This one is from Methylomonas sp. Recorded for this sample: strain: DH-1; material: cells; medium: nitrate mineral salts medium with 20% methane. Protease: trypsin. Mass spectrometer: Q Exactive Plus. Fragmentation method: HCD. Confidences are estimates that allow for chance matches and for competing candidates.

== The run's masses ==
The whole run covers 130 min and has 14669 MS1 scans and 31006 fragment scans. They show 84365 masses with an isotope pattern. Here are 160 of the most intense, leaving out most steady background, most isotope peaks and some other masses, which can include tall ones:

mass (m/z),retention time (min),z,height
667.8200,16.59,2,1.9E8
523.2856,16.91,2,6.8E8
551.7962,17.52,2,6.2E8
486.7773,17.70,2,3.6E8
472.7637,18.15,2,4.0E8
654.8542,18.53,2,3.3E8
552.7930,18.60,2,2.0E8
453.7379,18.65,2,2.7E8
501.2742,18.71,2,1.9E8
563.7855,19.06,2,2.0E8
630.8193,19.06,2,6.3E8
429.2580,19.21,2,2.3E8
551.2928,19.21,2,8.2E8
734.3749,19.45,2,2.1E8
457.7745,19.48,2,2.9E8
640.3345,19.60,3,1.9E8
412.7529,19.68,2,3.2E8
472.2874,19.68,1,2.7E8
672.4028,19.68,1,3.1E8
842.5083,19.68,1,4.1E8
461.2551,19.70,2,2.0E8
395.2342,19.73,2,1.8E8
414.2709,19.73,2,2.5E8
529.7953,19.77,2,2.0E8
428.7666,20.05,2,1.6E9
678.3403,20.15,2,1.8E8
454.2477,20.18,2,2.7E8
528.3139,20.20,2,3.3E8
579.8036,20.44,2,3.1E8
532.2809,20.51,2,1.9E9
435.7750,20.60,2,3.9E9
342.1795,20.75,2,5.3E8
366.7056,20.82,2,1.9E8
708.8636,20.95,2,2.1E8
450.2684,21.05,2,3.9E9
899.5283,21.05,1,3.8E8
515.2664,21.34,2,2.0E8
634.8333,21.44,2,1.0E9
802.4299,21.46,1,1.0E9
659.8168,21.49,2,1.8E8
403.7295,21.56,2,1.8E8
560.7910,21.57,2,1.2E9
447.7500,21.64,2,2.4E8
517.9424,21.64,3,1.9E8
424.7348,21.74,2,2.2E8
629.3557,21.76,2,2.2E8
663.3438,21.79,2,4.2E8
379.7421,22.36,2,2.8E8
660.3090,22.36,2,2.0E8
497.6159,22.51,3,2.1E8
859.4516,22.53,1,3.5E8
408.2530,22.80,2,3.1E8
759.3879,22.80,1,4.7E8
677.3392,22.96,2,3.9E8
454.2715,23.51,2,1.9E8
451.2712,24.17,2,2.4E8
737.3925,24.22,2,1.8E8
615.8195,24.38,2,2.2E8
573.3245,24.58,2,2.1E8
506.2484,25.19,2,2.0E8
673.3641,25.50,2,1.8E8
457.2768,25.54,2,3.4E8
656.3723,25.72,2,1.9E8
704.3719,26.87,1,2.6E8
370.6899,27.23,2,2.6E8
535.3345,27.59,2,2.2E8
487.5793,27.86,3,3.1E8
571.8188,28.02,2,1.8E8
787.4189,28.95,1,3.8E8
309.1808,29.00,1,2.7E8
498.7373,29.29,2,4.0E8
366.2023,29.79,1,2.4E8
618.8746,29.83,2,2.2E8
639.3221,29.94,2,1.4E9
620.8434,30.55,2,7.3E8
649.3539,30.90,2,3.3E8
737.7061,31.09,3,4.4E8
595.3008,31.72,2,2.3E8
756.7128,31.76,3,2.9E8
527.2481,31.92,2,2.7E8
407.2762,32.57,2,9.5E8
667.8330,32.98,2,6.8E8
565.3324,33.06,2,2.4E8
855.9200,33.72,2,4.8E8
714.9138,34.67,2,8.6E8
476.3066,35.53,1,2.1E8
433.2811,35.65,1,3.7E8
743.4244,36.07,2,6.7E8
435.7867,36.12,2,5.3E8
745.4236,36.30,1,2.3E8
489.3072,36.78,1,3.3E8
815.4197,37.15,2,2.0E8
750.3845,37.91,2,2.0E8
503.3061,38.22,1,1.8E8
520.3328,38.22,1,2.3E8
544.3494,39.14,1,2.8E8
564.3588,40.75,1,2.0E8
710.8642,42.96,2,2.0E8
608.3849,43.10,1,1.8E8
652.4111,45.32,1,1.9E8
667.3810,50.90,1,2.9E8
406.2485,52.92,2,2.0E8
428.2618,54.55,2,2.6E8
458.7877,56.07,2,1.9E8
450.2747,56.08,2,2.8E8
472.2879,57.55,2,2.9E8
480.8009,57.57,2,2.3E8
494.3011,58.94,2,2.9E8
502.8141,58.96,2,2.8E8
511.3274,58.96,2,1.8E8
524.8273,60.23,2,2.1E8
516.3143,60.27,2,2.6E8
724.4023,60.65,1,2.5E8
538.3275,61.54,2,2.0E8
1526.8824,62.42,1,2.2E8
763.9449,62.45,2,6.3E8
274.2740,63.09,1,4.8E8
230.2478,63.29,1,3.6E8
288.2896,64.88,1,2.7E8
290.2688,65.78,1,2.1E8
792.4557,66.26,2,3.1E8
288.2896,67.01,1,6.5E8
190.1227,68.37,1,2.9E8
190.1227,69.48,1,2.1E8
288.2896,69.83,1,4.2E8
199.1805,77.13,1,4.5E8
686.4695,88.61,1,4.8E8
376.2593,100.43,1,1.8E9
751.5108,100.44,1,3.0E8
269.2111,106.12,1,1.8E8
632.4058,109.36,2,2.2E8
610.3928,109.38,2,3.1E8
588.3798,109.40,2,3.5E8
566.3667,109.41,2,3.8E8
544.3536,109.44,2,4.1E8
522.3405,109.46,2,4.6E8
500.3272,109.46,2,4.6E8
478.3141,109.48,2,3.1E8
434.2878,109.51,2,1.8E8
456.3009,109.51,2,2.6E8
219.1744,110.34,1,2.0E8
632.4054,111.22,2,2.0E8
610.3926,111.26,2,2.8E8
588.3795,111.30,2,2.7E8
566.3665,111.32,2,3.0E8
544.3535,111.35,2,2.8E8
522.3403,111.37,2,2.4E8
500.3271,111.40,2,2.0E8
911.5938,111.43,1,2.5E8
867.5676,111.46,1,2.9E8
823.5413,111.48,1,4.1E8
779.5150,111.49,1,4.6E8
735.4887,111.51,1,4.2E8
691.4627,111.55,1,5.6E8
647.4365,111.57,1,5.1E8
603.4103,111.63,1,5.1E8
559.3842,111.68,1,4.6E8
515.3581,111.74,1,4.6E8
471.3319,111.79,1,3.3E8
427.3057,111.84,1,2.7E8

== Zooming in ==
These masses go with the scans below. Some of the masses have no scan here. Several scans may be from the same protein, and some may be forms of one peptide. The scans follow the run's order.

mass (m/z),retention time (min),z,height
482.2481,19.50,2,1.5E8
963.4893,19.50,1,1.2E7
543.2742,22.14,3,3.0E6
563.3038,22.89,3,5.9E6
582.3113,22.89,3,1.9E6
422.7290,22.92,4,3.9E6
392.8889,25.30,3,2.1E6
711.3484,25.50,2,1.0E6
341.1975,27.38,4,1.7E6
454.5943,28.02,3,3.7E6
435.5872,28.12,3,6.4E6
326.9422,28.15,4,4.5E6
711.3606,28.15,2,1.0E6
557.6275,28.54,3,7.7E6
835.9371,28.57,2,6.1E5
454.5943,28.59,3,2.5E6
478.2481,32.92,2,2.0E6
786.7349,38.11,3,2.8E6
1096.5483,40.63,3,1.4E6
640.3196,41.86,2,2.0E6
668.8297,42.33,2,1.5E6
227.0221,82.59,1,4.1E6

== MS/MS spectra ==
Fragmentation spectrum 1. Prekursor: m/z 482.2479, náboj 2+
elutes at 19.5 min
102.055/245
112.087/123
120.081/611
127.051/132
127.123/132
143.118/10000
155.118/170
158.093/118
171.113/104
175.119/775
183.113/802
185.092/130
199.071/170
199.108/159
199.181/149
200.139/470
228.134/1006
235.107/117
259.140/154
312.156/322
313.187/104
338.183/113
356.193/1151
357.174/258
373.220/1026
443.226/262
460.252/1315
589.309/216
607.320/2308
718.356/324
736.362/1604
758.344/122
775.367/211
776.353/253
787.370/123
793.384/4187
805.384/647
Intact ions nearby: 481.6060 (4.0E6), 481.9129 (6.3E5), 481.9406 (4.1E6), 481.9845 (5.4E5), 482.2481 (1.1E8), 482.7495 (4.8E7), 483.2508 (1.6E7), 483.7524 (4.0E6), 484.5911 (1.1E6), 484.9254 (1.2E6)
Explained peaks: {"y1": 175.119, "y3": 373.220, "y4": 460.252, "y5": 607.320, "y6": 736.362, "y7": 793.384, "b1": 171.113, "b2": 228.134, "b3": 357.174, "y1-17": 158.093, "y2-17": 259.140, "y3-17": 356.193, "y4-17": 443.226, "y5-18": 589.309, "y6-18": 718.356, "y7-18": 775.367, "y7-17": 776.353, "a1": 143.118, "a2": 200.139, "int. SP": 185.092, "int. PT": 199.108, "int. FS": 235.107, "immonium E": 102.055, "immonium R-17": 112.087, "immonium F": 120.081}
Best candidate: [+57.0215]-LGEFSPTR
Est. probability: 85%
Protein: Small ribosomal subunit protein uS19 (rpsS, A0A177NQG8, Methylomonas koyamae)

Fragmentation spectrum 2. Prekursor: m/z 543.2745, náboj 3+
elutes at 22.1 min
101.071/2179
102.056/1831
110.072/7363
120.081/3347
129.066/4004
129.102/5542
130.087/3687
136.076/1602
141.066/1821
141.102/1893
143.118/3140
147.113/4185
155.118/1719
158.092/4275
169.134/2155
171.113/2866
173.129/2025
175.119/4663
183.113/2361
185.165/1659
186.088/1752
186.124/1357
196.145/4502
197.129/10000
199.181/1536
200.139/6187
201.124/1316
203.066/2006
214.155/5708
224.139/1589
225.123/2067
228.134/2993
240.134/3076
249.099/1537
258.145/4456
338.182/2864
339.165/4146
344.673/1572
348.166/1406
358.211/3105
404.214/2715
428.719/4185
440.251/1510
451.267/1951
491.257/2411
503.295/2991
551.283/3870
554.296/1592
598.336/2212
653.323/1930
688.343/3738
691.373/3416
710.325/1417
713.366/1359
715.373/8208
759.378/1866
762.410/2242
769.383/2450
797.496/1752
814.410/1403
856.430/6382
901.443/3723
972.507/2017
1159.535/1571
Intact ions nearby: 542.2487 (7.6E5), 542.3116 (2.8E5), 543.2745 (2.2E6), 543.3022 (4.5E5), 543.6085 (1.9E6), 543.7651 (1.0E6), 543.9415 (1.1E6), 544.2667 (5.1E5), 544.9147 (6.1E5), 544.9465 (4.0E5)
Explained peaks: {"y1": 147.113, "y4": 404.214, "y5": 551.283, "y6": 688.343, "y6(2+)": 344.673, "y7": 759.378, "y8": 856.430, "y8(2+)": 428.719, "y11": 1159.535, "y1-18": 129.102, "y1-17": 130.087, "y2-18": 258.145, "b2-18": 224.139, "b2-17": 225.123, "b3-18": 338.182, "b3-17": 339.165, "b4-18": 451.267, "b6-18": 653.323, "a1": 101.071, "a2": 214.155, "precursor(2+)": 814.410, "immonium E": 102.056, "immonium H": 110.072, "immonium F": 120.081}
Best candidate: QINLSDTPAHFGAEK
Est. probability: 99%
Protein: Phosphomethylpyrimidine synthase (thiC, A0A177NC17, Methylomonas koyamae)

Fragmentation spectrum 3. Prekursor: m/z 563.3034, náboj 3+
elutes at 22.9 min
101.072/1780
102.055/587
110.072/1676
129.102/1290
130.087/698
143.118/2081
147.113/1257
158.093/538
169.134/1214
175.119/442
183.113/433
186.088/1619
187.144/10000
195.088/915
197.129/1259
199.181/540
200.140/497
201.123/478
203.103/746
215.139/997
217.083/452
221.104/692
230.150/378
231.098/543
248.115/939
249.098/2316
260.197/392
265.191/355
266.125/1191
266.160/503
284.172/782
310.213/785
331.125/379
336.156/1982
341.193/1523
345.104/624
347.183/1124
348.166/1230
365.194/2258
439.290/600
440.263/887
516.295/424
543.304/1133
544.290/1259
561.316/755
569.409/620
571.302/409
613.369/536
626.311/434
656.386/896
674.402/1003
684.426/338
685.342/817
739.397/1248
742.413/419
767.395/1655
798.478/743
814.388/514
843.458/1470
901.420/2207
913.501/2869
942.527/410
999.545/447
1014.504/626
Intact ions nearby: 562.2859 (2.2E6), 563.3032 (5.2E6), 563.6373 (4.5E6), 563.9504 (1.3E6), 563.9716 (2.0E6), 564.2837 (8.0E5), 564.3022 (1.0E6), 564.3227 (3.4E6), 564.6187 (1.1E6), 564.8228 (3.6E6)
Explained peaks: {"y1": 147.113, "y2": 284.172, "y3": 341.193, "y4": 440.263, "y5": 571.302, "y6": 685.342, "y7": 814.388, "y8": 901.420, "y9": 1014.504, "b2": 266.125, "b3": 365.194, "b5": 561.316, "b6": 674.402, "y1-18": 129.102, "y1-17": 130.087, "y2-18": 266.160, "b2-18": 248.115, "b2-17": 249.098, "b3-18": 347.183, "b3-17": 348.166, "b5-18": 543.304, "b5-17": 544.290, "b6-18": 656.386, "a1": 101.072, "int. PVL": 310.213, "int. SEN": 331.125, "immonium E": 102.055, "immonium H": 110.072}
Best candidate: QHVPVLISENMVGHK
Est. probability: 99%
Protein: a variant or close relative of Small ribosomal subunit protein uS19 (rpsS, A0A177NQG8, Methylomonas koyamae)

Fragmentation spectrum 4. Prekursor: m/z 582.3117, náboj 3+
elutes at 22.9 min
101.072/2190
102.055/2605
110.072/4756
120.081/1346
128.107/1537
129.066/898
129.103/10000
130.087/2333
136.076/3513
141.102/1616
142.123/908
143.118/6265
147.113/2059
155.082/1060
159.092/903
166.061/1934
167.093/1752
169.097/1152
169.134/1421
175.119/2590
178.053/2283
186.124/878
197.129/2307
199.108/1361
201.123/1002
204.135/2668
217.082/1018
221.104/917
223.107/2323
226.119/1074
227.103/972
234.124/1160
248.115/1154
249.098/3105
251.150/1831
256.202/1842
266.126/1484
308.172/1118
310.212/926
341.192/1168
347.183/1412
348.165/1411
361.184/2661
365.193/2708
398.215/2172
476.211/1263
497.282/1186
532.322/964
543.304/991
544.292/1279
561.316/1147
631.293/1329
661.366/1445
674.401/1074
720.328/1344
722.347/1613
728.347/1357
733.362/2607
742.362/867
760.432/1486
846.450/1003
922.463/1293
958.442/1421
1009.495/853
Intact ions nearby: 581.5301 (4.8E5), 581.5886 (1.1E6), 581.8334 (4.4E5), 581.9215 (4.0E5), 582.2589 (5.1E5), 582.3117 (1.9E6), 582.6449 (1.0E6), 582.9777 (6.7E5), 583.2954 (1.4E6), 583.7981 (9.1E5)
Compared with scan 3, the neutral mass is about 57.02 Da heavier. Shared peaks include scan 3's b2, b3, b5, b6 and y1. Shifted by that mass: scan 3's y2 to 341.192, y3 to 398.215, y4 to 497.282, y6 to 742.362, y8 to 958.442.
Explained peaks: {"y1": 147.113, "y2": 341.192, "y3": 398.215, "y4": 497.282, "y6": 742.362, "y8": 958.442, "b2": 266.126, "b3": 365.193, "b5": 561.316, "b6": 674.401, "y1-18": 129.103, "y1-17": 130.087, "b2-18": 248.115, "b2-17": 249.098, "b3-18": 347.183, "b3-17": 348.165, "b5-18": 543.304, "b5-17": 544.292, "a1": 101.072, "int. PVL": 310.212, "immonium E": 102.055, "immonium H": 110.072}
Best candidate: QHVPVLISENMVGH[+57.0215]K
Est. probability: 75%
Protein: a variant or close relative of Small ribosomal subunit protein uS19 (rpsS, A0A177NQG8, Methylomonas koyamae), if the peptide is right

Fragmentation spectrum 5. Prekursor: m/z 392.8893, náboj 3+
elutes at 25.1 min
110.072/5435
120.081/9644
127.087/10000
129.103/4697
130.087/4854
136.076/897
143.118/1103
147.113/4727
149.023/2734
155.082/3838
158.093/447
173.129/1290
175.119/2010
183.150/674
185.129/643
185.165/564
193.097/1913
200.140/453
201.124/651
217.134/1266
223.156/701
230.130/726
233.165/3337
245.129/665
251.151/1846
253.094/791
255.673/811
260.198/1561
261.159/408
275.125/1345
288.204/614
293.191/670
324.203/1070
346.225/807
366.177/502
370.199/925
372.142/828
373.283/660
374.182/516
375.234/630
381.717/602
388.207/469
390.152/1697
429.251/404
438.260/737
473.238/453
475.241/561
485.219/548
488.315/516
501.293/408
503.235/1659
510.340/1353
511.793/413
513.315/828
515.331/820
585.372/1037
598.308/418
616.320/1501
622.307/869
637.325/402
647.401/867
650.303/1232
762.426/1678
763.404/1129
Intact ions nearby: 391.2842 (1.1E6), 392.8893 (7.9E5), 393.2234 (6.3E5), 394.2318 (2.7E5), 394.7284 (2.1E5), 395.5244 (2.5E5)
Explained peaks: {"y1": 147.113, "y2": 260.198, "y3": 373.283, "y4": 510.340, "y4(2+)": 255.673, "y5": 647.401, "y5(2+)": 324.203, "y6": 762.426, "y6(2+)": 381.717, "y7(2+)": 438.260, "y8(2+)": 511.793, "b2": 155.082, "y1-18": 129.103, "y1-17": 130.087, "y7-18(2+)": 429.251, "a2": 127.087, "int. PF-28": 217.134, "int. HL-28": 223.156, "int. FI-28": 233.165, "int. PF": 245.129, "int. HL": 251.151, "int. DH": 253.094, "int. FI": 261.159, "int. HH": 275.125, "int. IDH": 366.177, "int. HHL": 388.207, "int. DHH": 390.152, "int. PFID": 473.238, "int. HHLL": 501.293, "int. IDHH": 503.235, "immonium H": 110.072, "immonium F": 120.081}
Best candidate: GPFIDHHLLK
Est. probability: 99%
Protein: Small ribosomal subunit protein uS19 (rpsS, A0A177NQG8, Methylomonas koyamae)

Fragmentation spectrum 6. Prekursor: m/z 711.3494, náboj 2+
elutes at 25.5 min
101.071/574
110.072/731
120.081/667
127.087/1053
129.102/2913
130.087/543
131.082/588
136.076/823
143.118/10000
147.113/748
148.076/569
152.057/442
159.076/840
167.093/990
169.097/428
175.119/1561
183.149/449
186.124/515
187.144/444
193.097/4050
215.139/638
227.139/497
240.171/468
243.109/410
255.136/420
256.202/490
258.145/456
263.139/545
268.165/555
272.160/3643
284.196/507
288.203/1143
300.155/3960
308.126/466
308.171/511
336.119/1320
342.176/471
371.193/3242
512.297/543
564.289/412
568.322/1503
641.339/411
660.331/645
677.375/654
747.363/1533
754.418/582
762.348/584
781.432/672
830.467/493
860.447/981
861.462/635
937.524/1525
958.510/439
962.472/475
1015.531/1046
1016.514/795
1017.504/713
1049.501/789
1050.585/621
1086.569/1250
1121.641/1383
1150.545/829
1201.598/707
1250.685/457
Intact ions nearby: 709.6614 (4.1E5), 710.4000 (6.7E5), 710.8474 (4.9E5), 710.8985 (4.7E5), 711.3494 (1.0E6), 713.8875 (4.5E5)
Explained peaks: {"y1": 147.113, "y6": 762.348, "y8": 962.472, "y9": 1049.501, "y10": 1150.545, "b2": 159.076, "b3": 272.160, "y1-18": 129.102, "y1-17": 130.087, "y2-18": 258.145, "a2": 131.082}
Best candidate: SAITSSIEEEVEK
Est. probability: 80%
Protein: Phosphomethylpyrimidine synthase (thiC, A0A177NC17, Methylomonas koyamae), if the peptide is right

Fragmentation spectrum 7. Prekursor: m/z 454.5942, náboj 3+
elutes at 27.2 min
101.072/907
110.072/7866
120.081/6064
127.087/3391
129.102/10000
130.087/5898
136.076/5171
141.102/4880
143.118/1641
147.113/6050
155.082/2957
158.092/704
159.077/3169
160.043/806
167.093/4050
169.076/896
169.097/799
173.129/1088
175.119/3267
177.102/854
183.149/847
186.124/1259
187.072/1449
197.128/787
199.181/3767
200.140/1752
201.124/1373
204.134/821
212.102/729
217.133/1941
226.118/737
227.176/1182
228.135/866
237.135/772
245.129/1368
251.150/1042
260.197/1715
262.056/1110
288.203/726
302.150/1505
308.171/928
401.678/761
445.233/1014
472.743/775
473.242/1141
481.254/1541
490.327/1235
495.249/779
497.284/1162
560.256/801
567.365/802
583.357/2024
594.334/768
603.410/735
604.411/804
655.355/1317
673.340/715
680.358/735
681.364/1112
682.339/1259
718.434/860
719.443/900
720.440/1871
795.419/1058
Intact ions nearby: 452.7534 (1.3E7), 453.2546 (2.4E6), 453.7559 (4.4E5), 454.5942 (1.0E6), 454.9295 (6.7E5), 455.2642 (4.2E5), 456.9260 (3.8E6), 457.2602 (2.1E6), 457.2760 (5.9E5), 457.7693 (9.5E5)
Explained peaks: {"y1": 147.113, "y2": 260.197, "y4": 567.365, "b2": 186.124, "b7": 795.419, "b8(2+)": 495.249, "y1-18": 129.102, "y1-17": 130.087, "b2-17": 169.097, "int. GPF": 302.150, "int. HH[+57.0215]L": 445.233, "int. PFID": 473.242, "int. IDHH[+57.0215]": 560.256, "immonium H": 110.072, "immonium F": 120.081}
Best candidate: KGPFIDHH[+57.0215]LLK
Est. probability: 65%
Alternative assignments: [+57.0215]-KGPFIDHHLLK, probability 5%
Protein: Small ribosomal subunit protein uS19 (rpsS, A0A177NQG8, Methylomonas koyamae), if the peptide is right

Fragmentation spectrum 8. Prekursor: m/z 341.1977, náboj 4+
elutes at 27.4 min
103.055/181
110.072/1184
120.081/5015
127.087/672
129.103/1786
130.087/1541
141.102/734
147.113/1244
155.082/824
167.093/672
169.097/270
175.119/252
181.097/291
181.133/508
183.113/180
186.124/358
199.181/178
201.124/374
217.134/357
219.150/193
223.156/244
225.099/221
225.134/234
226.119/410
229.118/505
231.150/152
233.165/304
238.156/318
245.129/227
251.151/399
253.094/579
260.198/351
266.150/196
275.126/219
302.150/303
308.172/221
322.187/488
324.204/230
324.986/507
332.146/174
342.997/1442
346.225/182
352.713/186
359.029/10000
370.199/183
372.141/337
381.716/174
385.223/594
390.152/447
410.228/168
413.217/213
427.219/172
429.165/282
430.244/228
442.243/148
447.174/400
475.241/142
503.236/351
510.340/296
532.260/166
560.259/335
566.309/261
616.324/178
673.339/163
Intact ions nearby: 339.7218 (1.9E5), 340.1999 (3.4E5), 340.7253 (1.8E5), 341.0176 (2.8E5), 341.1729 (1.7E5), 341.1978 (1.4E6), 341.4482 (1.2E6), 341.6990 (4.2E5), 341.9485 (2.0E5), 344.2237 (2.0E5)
Explained peaks: {"y1": 147.113, "y2": 260.198, "y4": 510.340, "y5(2+)": 324.204, "y6(2+)": 381.716, "b1": 186.124, "y1-18": 129.103, "y1-17": 130.087, "b2-18": 225.134, "b2-17": 226.119, "b3-18": 322.187, "int. GPF": 302.150, "int. DHH": 390.152, "int. IDHH": 503.236, "immonium H": 110.072, "immonium F": 120.081}
Best candidate: [+57.0215]-KGPFIDHHLLK
Est. probability: 50%
Alternative assignments: KGPFIDH[+57.0215]HLLK, probability 20%
Protein: Small ribosomal subunit protein uS19 (rpsS, A0A177NQG8, Methylomonas koyamae), if the peptide is right

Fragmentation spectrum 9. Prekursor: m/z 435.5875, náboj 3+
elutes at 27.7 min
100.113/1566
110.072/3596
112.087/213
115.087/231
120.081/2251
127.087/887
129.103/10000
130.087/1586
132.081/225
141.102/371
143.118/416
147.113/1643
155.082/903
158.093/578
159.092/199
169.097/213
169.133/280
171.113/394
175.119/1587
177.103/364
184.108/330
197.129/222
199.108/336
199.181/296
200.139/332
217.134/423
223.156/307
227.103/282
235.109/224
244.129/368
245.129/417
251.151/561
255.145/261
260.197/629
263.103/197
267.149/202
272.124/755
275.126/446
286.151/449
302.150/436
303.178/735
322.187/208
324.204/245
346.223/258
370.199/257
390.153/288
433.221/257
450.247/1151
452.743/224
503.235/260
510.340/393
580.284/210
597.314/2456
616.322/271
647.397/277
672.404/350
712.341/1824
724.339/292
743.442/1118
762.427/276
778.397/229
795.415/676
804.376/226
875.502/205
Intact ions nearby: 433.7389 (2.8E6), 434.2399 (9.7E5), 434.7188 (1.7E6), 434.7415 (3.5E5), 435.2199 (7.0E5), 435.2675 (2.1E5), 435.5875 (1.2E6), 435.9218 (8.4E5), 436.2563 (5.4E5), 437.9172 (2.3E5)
Relative to scan 5, the neutral mass is about 128.09 Da heavier. Recurring here: that scan's y1, y2, y4, y5, y5(2+) and y6.
Explained peaks: {"y1": 147.113, "y2": 260.197, "y4": 510.340, "y5": 647.397, "y5(2+)": 324.204, "y6": 762.427, "y7": 875.502, "b7": 795.415, "y1-18": 129.103, "y1-17": 130.087, "b2-17": 169.097, "int. GPF": 302.150, "int. DHH": 390.153, "int. IDHH": 503.235, "immonium H": 110.072, "immonium F": 120.081}
Best candidate: KGPFIDHHLLK
Est. probability: 99%
Protein: Small ribosomal subunit protein uS19 (rpsS, A0A177NQG8, Methylomonas koyamae)

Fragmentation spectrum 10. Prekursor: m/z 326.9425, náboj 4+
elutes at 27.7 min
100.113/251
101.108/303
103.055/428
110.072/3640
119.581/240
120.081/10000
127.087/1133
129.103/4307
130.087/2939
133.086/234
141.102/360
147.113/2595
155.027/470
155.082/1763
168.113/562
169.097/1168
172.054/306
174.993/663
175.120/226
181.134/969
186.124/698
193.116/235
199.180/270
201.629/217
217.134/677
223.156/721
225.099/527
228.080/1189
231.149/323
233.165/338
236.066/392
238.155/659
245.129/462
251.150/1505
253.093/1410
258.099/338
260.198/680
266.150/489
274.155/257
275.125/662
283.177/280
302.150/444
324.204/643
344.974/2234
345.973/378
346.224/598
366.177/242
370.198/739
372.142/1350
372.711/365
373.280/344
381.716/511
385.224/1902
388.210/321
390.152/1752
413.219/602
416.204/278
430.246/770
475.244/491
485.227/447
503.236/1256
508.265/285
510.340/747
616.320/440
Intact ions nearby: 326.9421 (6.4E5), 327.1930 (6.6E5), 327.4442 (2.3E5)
Same neutral mass as scan 9, at another charge and at about the same time. Recurring here: scan 9's y1, y2, y4 and y5(2+).
Explained peaks: {"y1": 147.113, "y2": 260.198, "y3": 373.280, "y4": 510.340, "y5(2+)": 324.204, "y6(2+)": 381.716, "b2": 186.124, "b3": 283.177, "b4": 430.246, "y1-18": 129.103, "y1-17": 130.087, "y6-18(2+)": 372.711, "b2-18": 168.113, "b2-17": 169.097, "b3-17": 266.150, "b3-18(2+)": 133.086, "b4-17": 413.219, "a1": 101.108, "int. GP-28": 127.087, "int. GP": 155.082, "int. PF-28": 217.134, "int. HL-28": 223.156, "int. DH-28": 225.099, "int. PF": 245.129, "int. HL": 251.150, "int. DH": 253.093, "int. HH": 275.125, "int. GPF": 302.150, "int. IDH": 366.177, "int. HHL": 388.210, "int. DHH": 390.152, "int. IDHH": 503.236, "immonium H": 110.072, "immonium F": 120.081}
Best candidate: KGPFIDHHLLK
Est. probability: 99%
Protein: Small ribosomal subunit protein uS19 (rpsS, A0A177NQG8, Methylomonas koyamae)

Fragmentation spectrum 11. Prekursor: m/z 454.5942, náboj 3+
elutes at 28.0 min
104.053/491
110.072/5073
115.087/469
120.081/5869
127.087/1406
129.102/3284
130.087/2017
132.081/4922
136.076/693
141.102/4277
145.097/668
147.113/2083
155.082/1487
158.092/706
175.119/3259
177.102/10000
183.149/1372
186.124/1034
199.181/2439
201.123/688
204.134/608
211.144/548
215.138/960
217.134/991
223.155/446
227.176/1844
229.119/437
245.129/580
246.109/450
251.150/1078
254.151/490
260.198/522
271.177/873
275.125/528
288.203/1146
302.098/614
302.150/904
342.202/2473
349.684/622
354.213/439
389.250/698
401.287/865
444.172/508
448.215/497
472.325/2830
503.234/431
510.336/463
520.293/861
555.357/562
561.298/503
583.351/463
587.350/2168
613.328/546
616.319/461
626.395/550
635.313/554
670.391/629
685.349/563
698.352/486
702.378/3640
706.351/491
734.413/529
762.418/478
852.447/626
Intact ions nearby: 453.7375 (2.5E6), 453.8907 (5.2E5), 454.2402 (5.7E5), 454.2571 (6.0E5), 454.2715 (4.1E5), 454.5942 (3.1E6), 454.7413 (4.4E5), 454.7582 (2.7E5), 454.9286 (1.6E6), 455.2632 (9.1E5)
Explained peaks: {"y1": 147.113, "y2": 260.198, "y4": 510.336, "y6": 762.418, "b1": 186.124, "b7": 852.447, "y1-18": 129.102, "y1-17": 130.087, "b6-17": 698.352, "b6-17(2+)": 349.684, "int. GPF": 302.150, "int. IDHH": 503.234, "immonium H": 110.072, "immonium F": 120.081}
Best candidate: [+57.0215]-KGPFIDHHLLK
Est. probability: 30%
Alternative assignments: K[+57.0215]GPFIDHHLLK, probability 5%; KGPFIDH[+57.0215]HLLK, probability 5%
Protein: Small ribosomal subunit protein uS19 (rpsS, A0A177NQG8, Methylomonas koyamae), if the peptide is right

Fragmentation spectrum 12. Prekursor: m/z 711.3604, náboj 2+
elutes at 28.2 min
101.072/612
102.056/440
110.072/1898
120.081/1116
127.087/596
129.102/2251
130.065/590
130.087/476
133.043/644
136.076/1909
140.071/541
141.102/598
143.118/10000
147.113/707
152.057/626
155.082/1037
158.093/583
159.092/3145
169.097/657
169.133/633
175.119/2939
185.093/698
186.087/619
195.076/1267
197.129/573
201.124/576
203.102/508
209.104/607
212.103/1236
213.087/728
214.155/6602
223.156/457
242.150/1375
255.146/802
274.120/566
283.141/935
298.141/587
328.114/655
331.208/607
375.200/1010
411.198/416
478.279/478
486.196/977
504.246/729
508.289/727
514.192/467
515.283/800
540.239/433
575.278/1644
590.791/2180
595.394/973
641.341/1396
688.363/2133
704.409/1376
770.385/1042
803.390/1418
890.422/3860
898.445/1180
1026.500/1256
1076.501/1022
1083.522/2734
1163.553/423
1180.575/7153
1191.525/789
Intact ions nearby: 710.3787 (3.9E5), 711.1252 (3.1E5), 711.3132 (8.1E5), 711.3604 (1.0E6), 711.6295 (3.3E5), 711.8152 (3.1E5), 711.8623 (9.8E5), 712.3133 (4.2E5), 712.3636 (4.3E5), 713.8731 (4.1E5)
Explained peaks: no assignments
Best candidate: unknown

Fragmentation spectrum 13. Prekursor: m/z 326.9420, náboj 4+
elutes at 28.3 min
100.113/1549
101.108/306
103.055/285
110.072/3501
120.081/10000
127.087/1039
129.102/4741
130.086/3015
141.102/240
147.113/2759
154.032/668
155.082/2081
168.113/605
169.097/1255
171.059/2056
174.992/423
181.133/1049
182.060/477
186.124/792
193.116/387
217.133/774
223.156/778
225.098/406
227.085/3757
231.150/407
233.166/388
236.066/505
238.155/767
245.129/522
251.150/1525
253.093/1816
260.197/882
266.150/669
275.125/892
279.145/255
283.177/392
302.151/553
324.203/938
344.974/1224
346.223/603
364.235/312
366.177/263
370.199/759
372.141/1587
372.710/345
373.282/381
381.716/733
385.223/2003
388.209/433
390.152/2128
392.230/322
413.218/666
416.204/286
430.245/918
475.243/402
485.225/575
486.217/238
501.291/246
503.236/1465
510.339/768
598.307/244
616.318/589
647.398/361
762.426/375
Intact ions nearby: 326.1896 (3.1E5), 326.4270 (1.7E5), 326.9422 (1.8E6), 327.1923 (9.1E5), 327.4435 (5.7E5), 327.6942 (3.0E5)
The same neutral mass as scan 9, at another charge. The peaks in common include scan 9's y1, y2, y4, y5, y5(2+) and y6.
Explained peaks: {"y1": 147.113, "y2": 260.197, "y3": 373.282, "y4": 510.339, "y5": 647.398, "y5(2+)": 324.203, "y6": 762.426, "y6(2+)": 381.716, "b2": 186.124, "b3": 283.177, "b4": 430.245, "y1-18": 129.102, "y1-17": 130.086, "y6-18(2+)": 372.710, "b2-18": 168.113, "b2-17": 169.097, "b3-17": 266.150, "b4-17": 413.218, "a1": 101.108, "int. GP-28": 127.087, "int. GP": 155.082, "int. PF-28": 217.133, "int. HL-28": 223.156, "int. DH-28": 225.098, "int. PF": 245.129, "int. HL": 251.150, "int. DH": 253.093, "int. HH": 275.125, "int. GPF": 302.151, "int. HLL": 364.235, "int. IDH": 366.177, "int. HHL": 388.209, "int. DHH": 390.152, "int. HHLL": 501.291, "int. IDHH": 503.236, "immonium H": 110.072, "immonium F": 120.081}
Best candidate: KGPFIDHHLLK
Est. probability: 99%
Protein: Small ribosomal subunit protein uS19 (rpsS, A0A177NQG8, Methylomonas koyamae)

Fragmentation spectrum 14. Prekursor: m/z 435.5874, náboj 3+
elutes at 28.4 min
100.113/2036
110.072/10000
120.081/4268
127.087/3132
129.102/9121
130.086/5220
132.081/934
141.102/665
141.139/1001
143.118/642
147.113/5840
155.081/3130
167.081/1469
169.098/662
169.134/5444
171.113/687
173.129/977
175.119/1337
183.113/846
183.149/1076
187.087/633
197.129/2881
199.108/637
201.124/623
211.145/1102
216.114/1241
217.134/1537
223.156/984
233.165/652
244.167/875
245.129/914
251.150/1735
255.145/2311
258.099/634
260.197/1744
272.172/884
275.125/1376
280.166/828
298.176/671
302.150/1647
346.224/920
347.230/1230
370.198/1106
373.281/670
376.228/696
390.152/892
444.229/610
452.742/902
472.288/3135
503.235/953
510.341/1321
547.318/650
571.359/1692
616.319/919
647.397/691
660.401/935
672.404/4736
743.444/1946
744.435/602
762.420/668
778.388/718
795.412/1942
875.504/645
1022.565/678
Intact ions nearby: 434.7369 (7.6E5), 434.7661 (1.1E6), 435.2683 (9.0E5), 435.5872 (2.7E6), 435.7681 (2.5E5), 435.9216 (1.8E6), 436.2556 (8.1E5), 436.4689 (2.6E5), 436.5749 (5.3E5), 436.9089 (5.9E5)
Same precursor as scan 9. Shared peaks include scan 9's b7, y1, y2, y4, y5, y6 and y7.
Explained peaks: {"y1": 147.113, "y2": 260.197, "y3": 373.281, "y4": 510.341, "y5": 647.397, "y6": 762.420, "y7": 875.504, "y8": 1022.565, "b5(2+)": 272.172, "b7": 795.412, "y1-18": 129.102, "y1-17": 130.086, "b2-17": 169.098, "b7-17": 778.388, "int. GPF": 302.150, "int. DHH": 390.152, "int. IDHH": 503.235, "immonium H": 110.072, "immonium F": 120.081}
Best candidate: KGPFIDHHLLK
Est. probability: 99%
Protein: Small ribosomal subunit protein uS19 (rpsS, A0A177NQG8, Methylomonas koyamae)

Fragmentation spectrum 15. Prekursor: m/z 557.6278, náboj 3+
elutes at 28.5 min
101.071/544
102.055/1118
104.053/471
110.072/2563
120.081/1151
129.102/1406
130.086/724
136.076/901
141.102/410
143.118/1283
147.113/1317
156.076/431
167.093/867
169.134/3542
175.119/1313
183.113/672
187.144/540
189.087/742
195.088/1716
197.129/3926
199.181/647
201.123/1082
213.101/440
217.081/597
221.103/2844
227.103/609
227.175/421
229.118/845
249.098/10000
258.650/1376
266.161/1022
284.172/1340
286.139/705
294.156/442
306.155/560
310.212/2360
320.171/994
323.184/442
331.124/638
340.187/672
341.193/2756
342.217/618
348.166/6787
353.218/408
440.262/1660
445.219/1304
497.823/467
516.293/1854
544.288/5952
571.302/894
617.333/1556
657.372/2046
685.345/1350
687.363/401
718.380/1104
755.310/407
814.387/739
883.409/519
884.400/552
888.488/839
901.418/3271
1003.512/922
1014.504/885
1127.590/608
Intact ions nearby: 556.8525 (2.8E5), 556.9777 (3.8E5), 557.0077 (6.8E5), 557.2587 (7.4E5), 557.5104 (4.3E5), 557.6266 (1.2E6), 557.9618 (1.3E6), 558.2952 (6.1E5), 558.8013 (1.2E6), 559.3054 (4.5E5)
Relative to scan 3, the neutral mass is about 17.03 Da lighter. Recurring here: that scan's y2, y3, y4, y5, y6, y7, y8 and y9. Shifted by that mass: scan 3's b2 to 249.098, b3 to 348.166, b5 to 544.288, b6 to 657.372.
Explained peaks: {"y1": 147.113, "y2": 284.172, "y3": 341.193, "y4": 440.262, "y5": 571.302, "y6": 685.345, "y7": 814.387, "y8": 901.418, "y9": 1014.504, "y10": 1127.590, "b2": 249.098, "b3": 348.166, "b4": 445.219, "b5": 544.288, "b6": 657.372, "y1-18": 129.102, "y1-17": 130.086, "y2-18": 266.161, "y3-18": 323.184, "y8-18": 883.409, "y8-17": 884.400, "a2": 221.103, "a3": 320.171, "a5": 516.293, "int. GH-28": 167.093, "int. VP-28": 169.134, "int. IS-18": 183.113, "int. SE-28": 189.087, "int. GH": 195.088, "int. VP": 197.129, "int. LI-28": 199.181, "int. IS": 201.123, "int. SE": 217.081, "int. LI": 227.175, "int. VGH": 294.156, "int. PVL": 310.212, "int. SEN": 331.124, "immonium Q": 101.071, "immonium E": 102.055, "immonium M": 104.053, "immonium H": 110.072}
Best candidate: [-17.0265]-QHVPVLISENMVGHK
Est. probability: 99%
Protein: a variant or close relative of Small ribosomal subunit protein uS19 (rpsS, A0A177NQG8, Methylomonas koyamae)

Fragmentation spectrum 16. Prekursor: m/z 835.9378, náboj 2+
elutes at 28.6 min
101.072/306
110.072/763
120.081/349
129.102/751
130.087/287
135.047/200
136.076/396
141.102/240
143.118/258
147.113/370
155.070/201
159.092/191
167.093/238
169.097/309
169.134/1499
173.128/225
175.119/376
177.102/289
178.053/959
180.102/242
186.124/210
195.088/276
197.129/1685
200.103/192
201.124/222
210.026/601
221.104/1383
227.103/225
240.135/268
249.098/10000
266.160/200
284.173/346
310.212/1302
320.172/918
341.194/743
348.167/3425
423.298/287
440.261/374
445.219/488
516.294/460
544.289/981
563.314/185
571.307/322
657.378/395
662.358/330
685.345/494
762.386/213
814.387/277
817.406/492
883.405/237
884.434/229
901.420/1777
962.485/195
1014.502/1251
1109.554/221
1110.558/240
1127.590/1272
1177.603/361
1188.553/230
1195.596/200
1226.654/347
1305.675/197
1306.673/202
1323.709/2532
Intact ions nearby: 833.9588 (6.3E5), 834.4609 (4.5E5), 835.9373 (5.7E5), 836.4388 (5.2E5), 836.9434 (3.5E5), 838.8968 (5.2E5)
Same neutral mass as scan 15, in a different charge state and at about the same time. Recurring here: that scan's y3, y4, y5, y6, y7, y8, y9 and y10.
Explained peaks: {"y1": 147.113, "y2": 284.173, "y3": 341.194, "y4": 440.261, "y5": 571.307, "y6": 685.345, "y7": 814.387, "y8": 901.420, "y9": 1014.502, "y10": 1127.590, "y11": 1226.654, "y12": 1323.709, "y12(2+)": 662.358, "b2": 249.098, "b3": 348.167, "b4": 445.219, "b5": 544.289, "b6": 657.378, "y1-18": 129.102, "y1-17": 130.087, "y2-18": 266.160, "y8-18": 883.405, "y10-17": 1110.558, "y12-17": 1306.673, "a2": 221.104, "a3": 320.172, "a5": 516.294, "int. GH-28": 167.093, "int. VP-28": 169.134, "int. IS-28": 173.128, "int. GH": 195.088, "int. VP": 197.129, "int. IS": 201.124, "int. PVL": 310.212, "int. PVLI": 423.298, "immonium Q": 101.072, "immonium H": 110.072}
Best candidate: [-17.0265]-QHVPVLISENMVGHK
Est. probability: 99%
Protein: a variant or close relative of Small ribosomal subunit protein uS19 (rpsS, A0A177NQG8, Methylomonas koyamae)

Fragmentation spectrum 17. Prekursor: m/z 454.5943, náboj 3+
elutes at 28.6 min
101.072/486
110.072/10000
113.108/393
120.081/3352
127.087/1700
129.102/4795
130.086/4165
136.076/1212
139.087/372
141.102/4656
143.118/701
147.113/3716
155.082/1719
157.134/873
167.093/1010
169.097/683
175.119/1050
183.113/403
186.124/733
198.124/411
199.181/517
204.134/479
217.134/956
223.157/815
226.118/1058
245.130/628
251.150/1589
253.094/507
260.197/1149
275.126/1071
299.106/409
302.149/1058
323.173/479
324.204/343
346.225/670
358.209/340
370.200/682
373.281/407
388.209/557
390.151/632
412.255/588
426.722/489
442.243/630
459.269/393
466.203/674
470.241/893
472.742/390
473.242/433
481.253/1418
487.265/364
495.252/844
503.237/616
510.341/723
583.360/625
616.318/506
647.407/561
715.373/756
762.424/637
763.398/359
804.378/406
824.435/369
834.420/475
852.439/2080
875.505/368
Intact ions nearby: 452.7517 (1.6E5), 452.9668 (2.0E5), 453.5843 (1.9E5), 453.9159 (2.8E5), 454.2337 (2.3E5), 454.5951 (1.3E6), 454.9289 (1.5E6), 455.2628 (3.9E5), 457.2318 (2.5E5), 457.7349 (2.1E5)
Compared with scan 10, the neutral mass is about 57.02 Da heavier. Shared peaks include that scan's y1, y2, y3, y4 and y5(2+). Shifted by that mass: that scan's b4 to 487.265.
Explained peaks: {"y1": 147.113, "y2": 260.197, "y3": 373.281, "y4": 510.341, "y5": 647.407, "y5(2+)": 324.204, "y6": 762.424, "y7": 875.505, "b1": 186.124, "b4": 487.265, "b6": 715.373, "b7": 852.439, "b7(2+)": 426.722, "b8(2+)": 495.252, "y1-18": 129.102, "y1-17": 130.086, "b2-17": 226.118, "b3-17": 323.173, "b4-17": 470.241, "b7-18": 834.420, "a4": 459.269, "int. GP-28": 127.087, "int. GP": 155.082, "int. PF-28": 217.134, "int. HL-28": 223.157, "int. PF": 245.130, "int. HL": 251.150, "int. DH": 253.094, "int. HH": 275.126, "int. GPF": 302.149, "int. HHL": 388.209, "int. DHH": 390.151, "int. PFID": 473.242, "int. IDHH": 503.237, "immonium H": 110.072, "immonium F": 120.081}
Best candidate: [+57.0215]-KGPFIDHHLLK
Est. probability: 70%
Protein: Small ribosomal subunit protein uS19 (rpsS, A0A177NQG8, Methylomonas koyamae), if the peptide is right

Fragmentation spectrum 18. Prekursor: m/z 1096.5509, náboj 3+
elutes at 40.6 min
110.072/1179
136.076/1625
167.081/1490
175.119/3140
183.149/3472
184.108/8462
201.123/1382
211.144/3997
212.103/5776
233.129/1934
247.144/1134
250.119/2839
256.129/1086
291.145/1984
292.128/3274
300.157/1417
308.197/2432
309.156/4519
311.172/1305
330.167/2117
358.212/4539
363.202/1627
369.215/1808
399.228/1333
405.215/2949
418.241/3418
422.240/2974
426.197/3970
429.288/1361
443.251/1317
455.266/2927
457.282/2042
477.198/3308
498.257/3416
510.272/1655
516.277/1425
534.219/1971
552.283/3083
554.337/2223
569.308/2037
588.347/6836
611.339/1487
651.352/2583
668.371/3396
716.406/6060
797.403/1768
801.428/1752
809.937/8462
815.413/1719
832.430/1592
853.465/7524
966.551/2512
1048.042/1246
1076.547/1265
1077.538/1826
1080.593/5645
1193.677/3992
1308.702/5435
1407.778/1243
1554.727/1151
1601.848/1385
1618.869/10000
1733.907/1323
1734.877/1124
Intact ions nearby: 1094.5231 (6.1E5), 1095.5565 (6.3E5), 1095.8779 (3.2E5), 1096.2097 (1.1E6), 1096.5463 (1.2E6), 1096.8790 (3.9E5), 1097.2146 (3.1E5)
Explained peaks: {"y1": 175.119, "y4": 418.241, "y6": 588.347, "y7": 716.406, "y8": 853.465, "y9": 966.551, "y10": 1080.593, "y11": 1193.677, "y12": 1308.702, "y13": 1407.778, "y15": 1618.869, "y15(2+)": 809.937, "y16": 1733.907, "y19(2+)": 1048.042, "y20(2+)": 1076.547, "b2": 212.103, "b3": 309.156, "b4": 422.240, "b5": 569.308, "b6": 668.371, "y15-17": 1601.848, "y15-17(2+)": 801.428, "b3-18": 291.145, "b3-17": 292.128, "b4-17": 405.215, "b5-17": 552.283, "b6-17": 651.352, "a2": 184.108, "int. PI-28": 183.149, "int. PI": 211.144, "int. FV": 247.144, "int. PPI": 308.197, "int. PNV": 311.172, "int. PIF": 358.212, "int. DPNV": 426.197, "int. PPIF": 455.266, "int. PIFV": 457.282, "int. PYTD": 477.198, "int. PPIFV": 554.337, "immonium H": 110.072, "immonium Y": 136.076}
Best candidate: NPPIFVYDTSGPYTDPNVDINLHQGLGSVR at M+2
Est. probability: 99%
Protein: Phosphomethylpyrimidine synthase (thiC, A0A177NC17, Methylomonas koyamae)

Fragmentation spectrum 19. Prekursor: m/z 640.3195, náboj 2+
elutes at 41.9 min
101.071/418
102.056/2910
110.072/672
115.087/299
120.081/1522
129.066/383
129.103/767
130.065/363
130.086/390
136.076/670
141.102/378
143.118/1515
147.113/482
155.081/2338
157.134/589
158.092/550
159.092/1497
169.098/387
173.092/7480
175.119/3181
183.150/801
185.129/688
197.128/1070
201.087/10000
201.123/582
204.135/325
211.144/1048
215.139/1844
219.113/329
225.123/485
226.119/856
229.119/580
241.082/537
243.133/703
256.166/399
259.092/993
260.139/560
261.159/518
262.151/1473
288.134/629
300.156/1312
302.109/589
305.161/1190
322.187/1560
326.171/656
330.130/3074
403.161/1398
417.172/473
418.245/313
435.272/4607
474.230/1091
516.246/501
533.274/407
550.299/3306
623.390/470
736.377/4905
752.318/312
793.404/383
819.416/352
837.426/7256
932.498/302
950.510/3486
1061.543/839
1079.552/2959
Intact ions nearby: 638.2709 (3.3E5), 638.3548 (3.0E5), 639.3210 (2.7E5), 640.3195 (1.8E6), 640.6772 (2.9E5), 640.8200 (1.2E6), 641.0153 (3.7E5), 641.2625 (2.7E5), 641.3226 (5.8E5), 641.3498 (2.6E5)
Explained peaks: {"y1": 175.119, "y2": 322.187, "y3": 435.272, "y4": 550.299, "y5": 736.377, "y6": 837.426, "y7": 950.510, "y8": 1079.552, "b2": 201.087, "b3": 330.130, "y1-17": 158.092, "y2-17": 305.161, "y3-17": 418.245, "y4-17": 533.274, "y6-18": 819.416, "y7-18": 932.498, "y8-18": 1061.543, "a2": 173.092, "int. LT-18": 197.128, "int. DI-28": 201.123, "int. LT": 215.139, "int. EL-18": 225.123, "int. DI": 229.119, "int. EE-18": 241.082, "int. EL": 243.133, "int. EE": 259.092, "int. TW-28": 260.139, "int. IF": 261.159, "int. TW": 288.134, "int. TWD": 403.161, "int. LTWD": 516.246, "immonium E": 102.056, "immonium F": 120.081, "immonium W": 159.092}
Best candidate: AEELTWDIFR
Est. probability: 99%
Protein: Phosphomethylpyrimidine synthase (thiC, A0A177NC17, Methylomonas koyamae)

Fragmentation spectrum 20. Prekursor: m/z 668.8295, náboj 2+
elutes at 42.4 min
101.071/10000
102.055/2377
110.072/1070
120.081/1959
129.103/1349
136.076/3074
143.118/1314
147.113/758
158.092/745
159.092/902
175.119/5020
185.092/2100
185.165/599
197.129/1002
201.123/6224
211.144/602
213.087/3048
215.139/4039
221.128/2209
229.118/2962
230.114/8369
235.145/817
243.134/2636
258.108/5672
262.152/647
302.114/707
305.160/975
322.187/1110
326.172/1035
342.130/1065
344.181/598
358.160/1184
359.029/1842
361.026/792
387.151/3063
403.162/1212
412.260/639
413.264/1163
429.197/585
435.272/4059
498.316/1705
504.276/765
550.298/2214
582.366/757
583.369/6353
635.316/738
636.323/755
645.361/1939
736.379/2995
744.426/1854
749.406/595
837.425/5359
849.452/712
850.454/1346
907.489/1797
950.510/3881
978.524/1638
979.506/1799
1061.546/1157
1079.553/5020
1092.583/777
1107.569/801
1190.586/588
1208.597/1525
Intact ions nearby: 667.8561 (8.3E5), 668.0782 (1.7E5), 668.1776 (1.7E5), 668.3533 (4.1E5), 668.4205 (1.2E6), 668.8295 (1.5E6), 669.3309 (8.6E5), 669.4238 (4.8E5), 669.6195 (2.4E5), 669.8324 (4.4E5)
Against scan 19, the neutral mass is about 57.02 Da heavier. Shared peaks include scan 19's y1, y2, y3, y4, y5, y6, y7 and y8. Moved by the same mass: that scan's b2 to 258.108, b3 to 387.151.
Explained peaks: {"y1": 175.119, "y2": 322.187, "y3": 435.272, "y4": 550.298, "y5": 736.379, "y6": 837.425, "y7": 950.510, "y8": 1079.553, "y9": 1208.597, "b2": 258.108, "b3": 387.151, "y1-17": 158.092, "y2-17": 305.160, "y8-18": 1061.546, "y9-18": 1190.586, "a1": 101.071, "a2": 230.114, "int. LT-18": 197.129, "int. DI-28": 201.123, "int. LT": 215.139, "int. DI": 229.118, "int. EL": 243.134, "int. WD": 302.114, "int. ELT-18": 326.172, "int. ELT": 344.181, "int. TWD": 403.162, "immonium E": 102.055, "immonium F": 120.081, "immonium W": 159.092}
Best candidate: [+57.0215]-AEELTWDIFR
Est. probability: 80%
Protein: Phosphomethylpyrimidine synthase (thiC, A0A177NC17, Methylomonas koyamae), if the peptide is right

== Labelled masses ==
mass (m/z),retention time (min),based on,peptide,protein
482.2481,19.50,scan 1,[+57.0215]-LGEFSPTR,rpsS
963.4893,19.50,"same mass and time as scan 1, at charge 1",[+57.0215]-LGEFSPTR,rpsS
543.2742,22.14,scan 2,QINLSDTPAHFGAEK,thiC
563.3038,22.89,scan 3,QHVPVLISENMVGHK,a variant or close relative of rpsS
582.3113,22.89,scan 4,QHVPVLISENMVGH[+57.0215]K (uncertain),"a variant or close relative of rpsS, if the peptide is right"
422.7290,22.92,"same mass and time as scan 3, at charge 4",QHVPVLISENMVGHK,a variant or close relative of rpsS
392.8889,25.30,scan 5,GPFIDHHLLK,rpsS
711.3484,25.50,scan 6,SAITSSIEEEVEK (uncertain),"thiC, if the peptide is right"
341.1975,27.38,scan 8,[+57.0215]-KGPFIDHHLLK (only a guess),"rpsS, if the peptide is right"
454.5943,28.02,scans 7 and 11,KGPFIDHH[+57.0215]LLK (uncertain),"rpsS, if the peptide is right"
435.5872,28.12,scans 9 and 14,KGPFIDHHLLK,rpsS
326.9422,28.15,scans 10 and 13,KGPFIDHHLLK,rpsS
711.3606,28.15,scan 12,unassigned,-
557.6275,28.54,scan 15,[-17.0265]-QHVPVLISENMVGHK,a variant or close relative of rpsS
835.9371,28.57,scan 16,[-17.0265]-QHVPVLISENMVGHK,a variant or close relative of rpsS
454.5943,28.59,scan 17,[+57.0215]-KGPFIDHHLLK (uncertain),"rpsS, if the peptide is right"
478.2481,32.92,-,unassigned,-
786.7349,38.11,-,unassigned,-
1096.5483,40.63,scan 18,NPPIFVYDTSGPYTDPNVDINLHQGLGSVR at M+2,thiC
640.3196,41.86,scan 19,AEELTWDIFR,thiC
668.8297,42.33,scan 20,[+57.0215]-AEELTWDIFR (uncertain),"thiC, if the peptide is right"
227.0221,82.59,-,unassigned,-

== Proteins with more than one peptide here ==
- Scans 1, 3, 5, 9, 10, 13, 14, 15 and 16: 4 peptides of Small ribosomal subunit protein uS19 (rpsS, A0A177NQG8, Methylomonas koyamae) or of its close relatives. Scans 4, 7, 8, 11 and 17 may belong here too.
- Scans 2, 18 and 19: 3 peptides of Phosphomethylpyrimidine synthase (thiC, A0A177NC17, Methylomonas koyamae). These scans cover residues 42-86 and 295-304 of its 622 residues. Scans 6 and 20 may belong here too.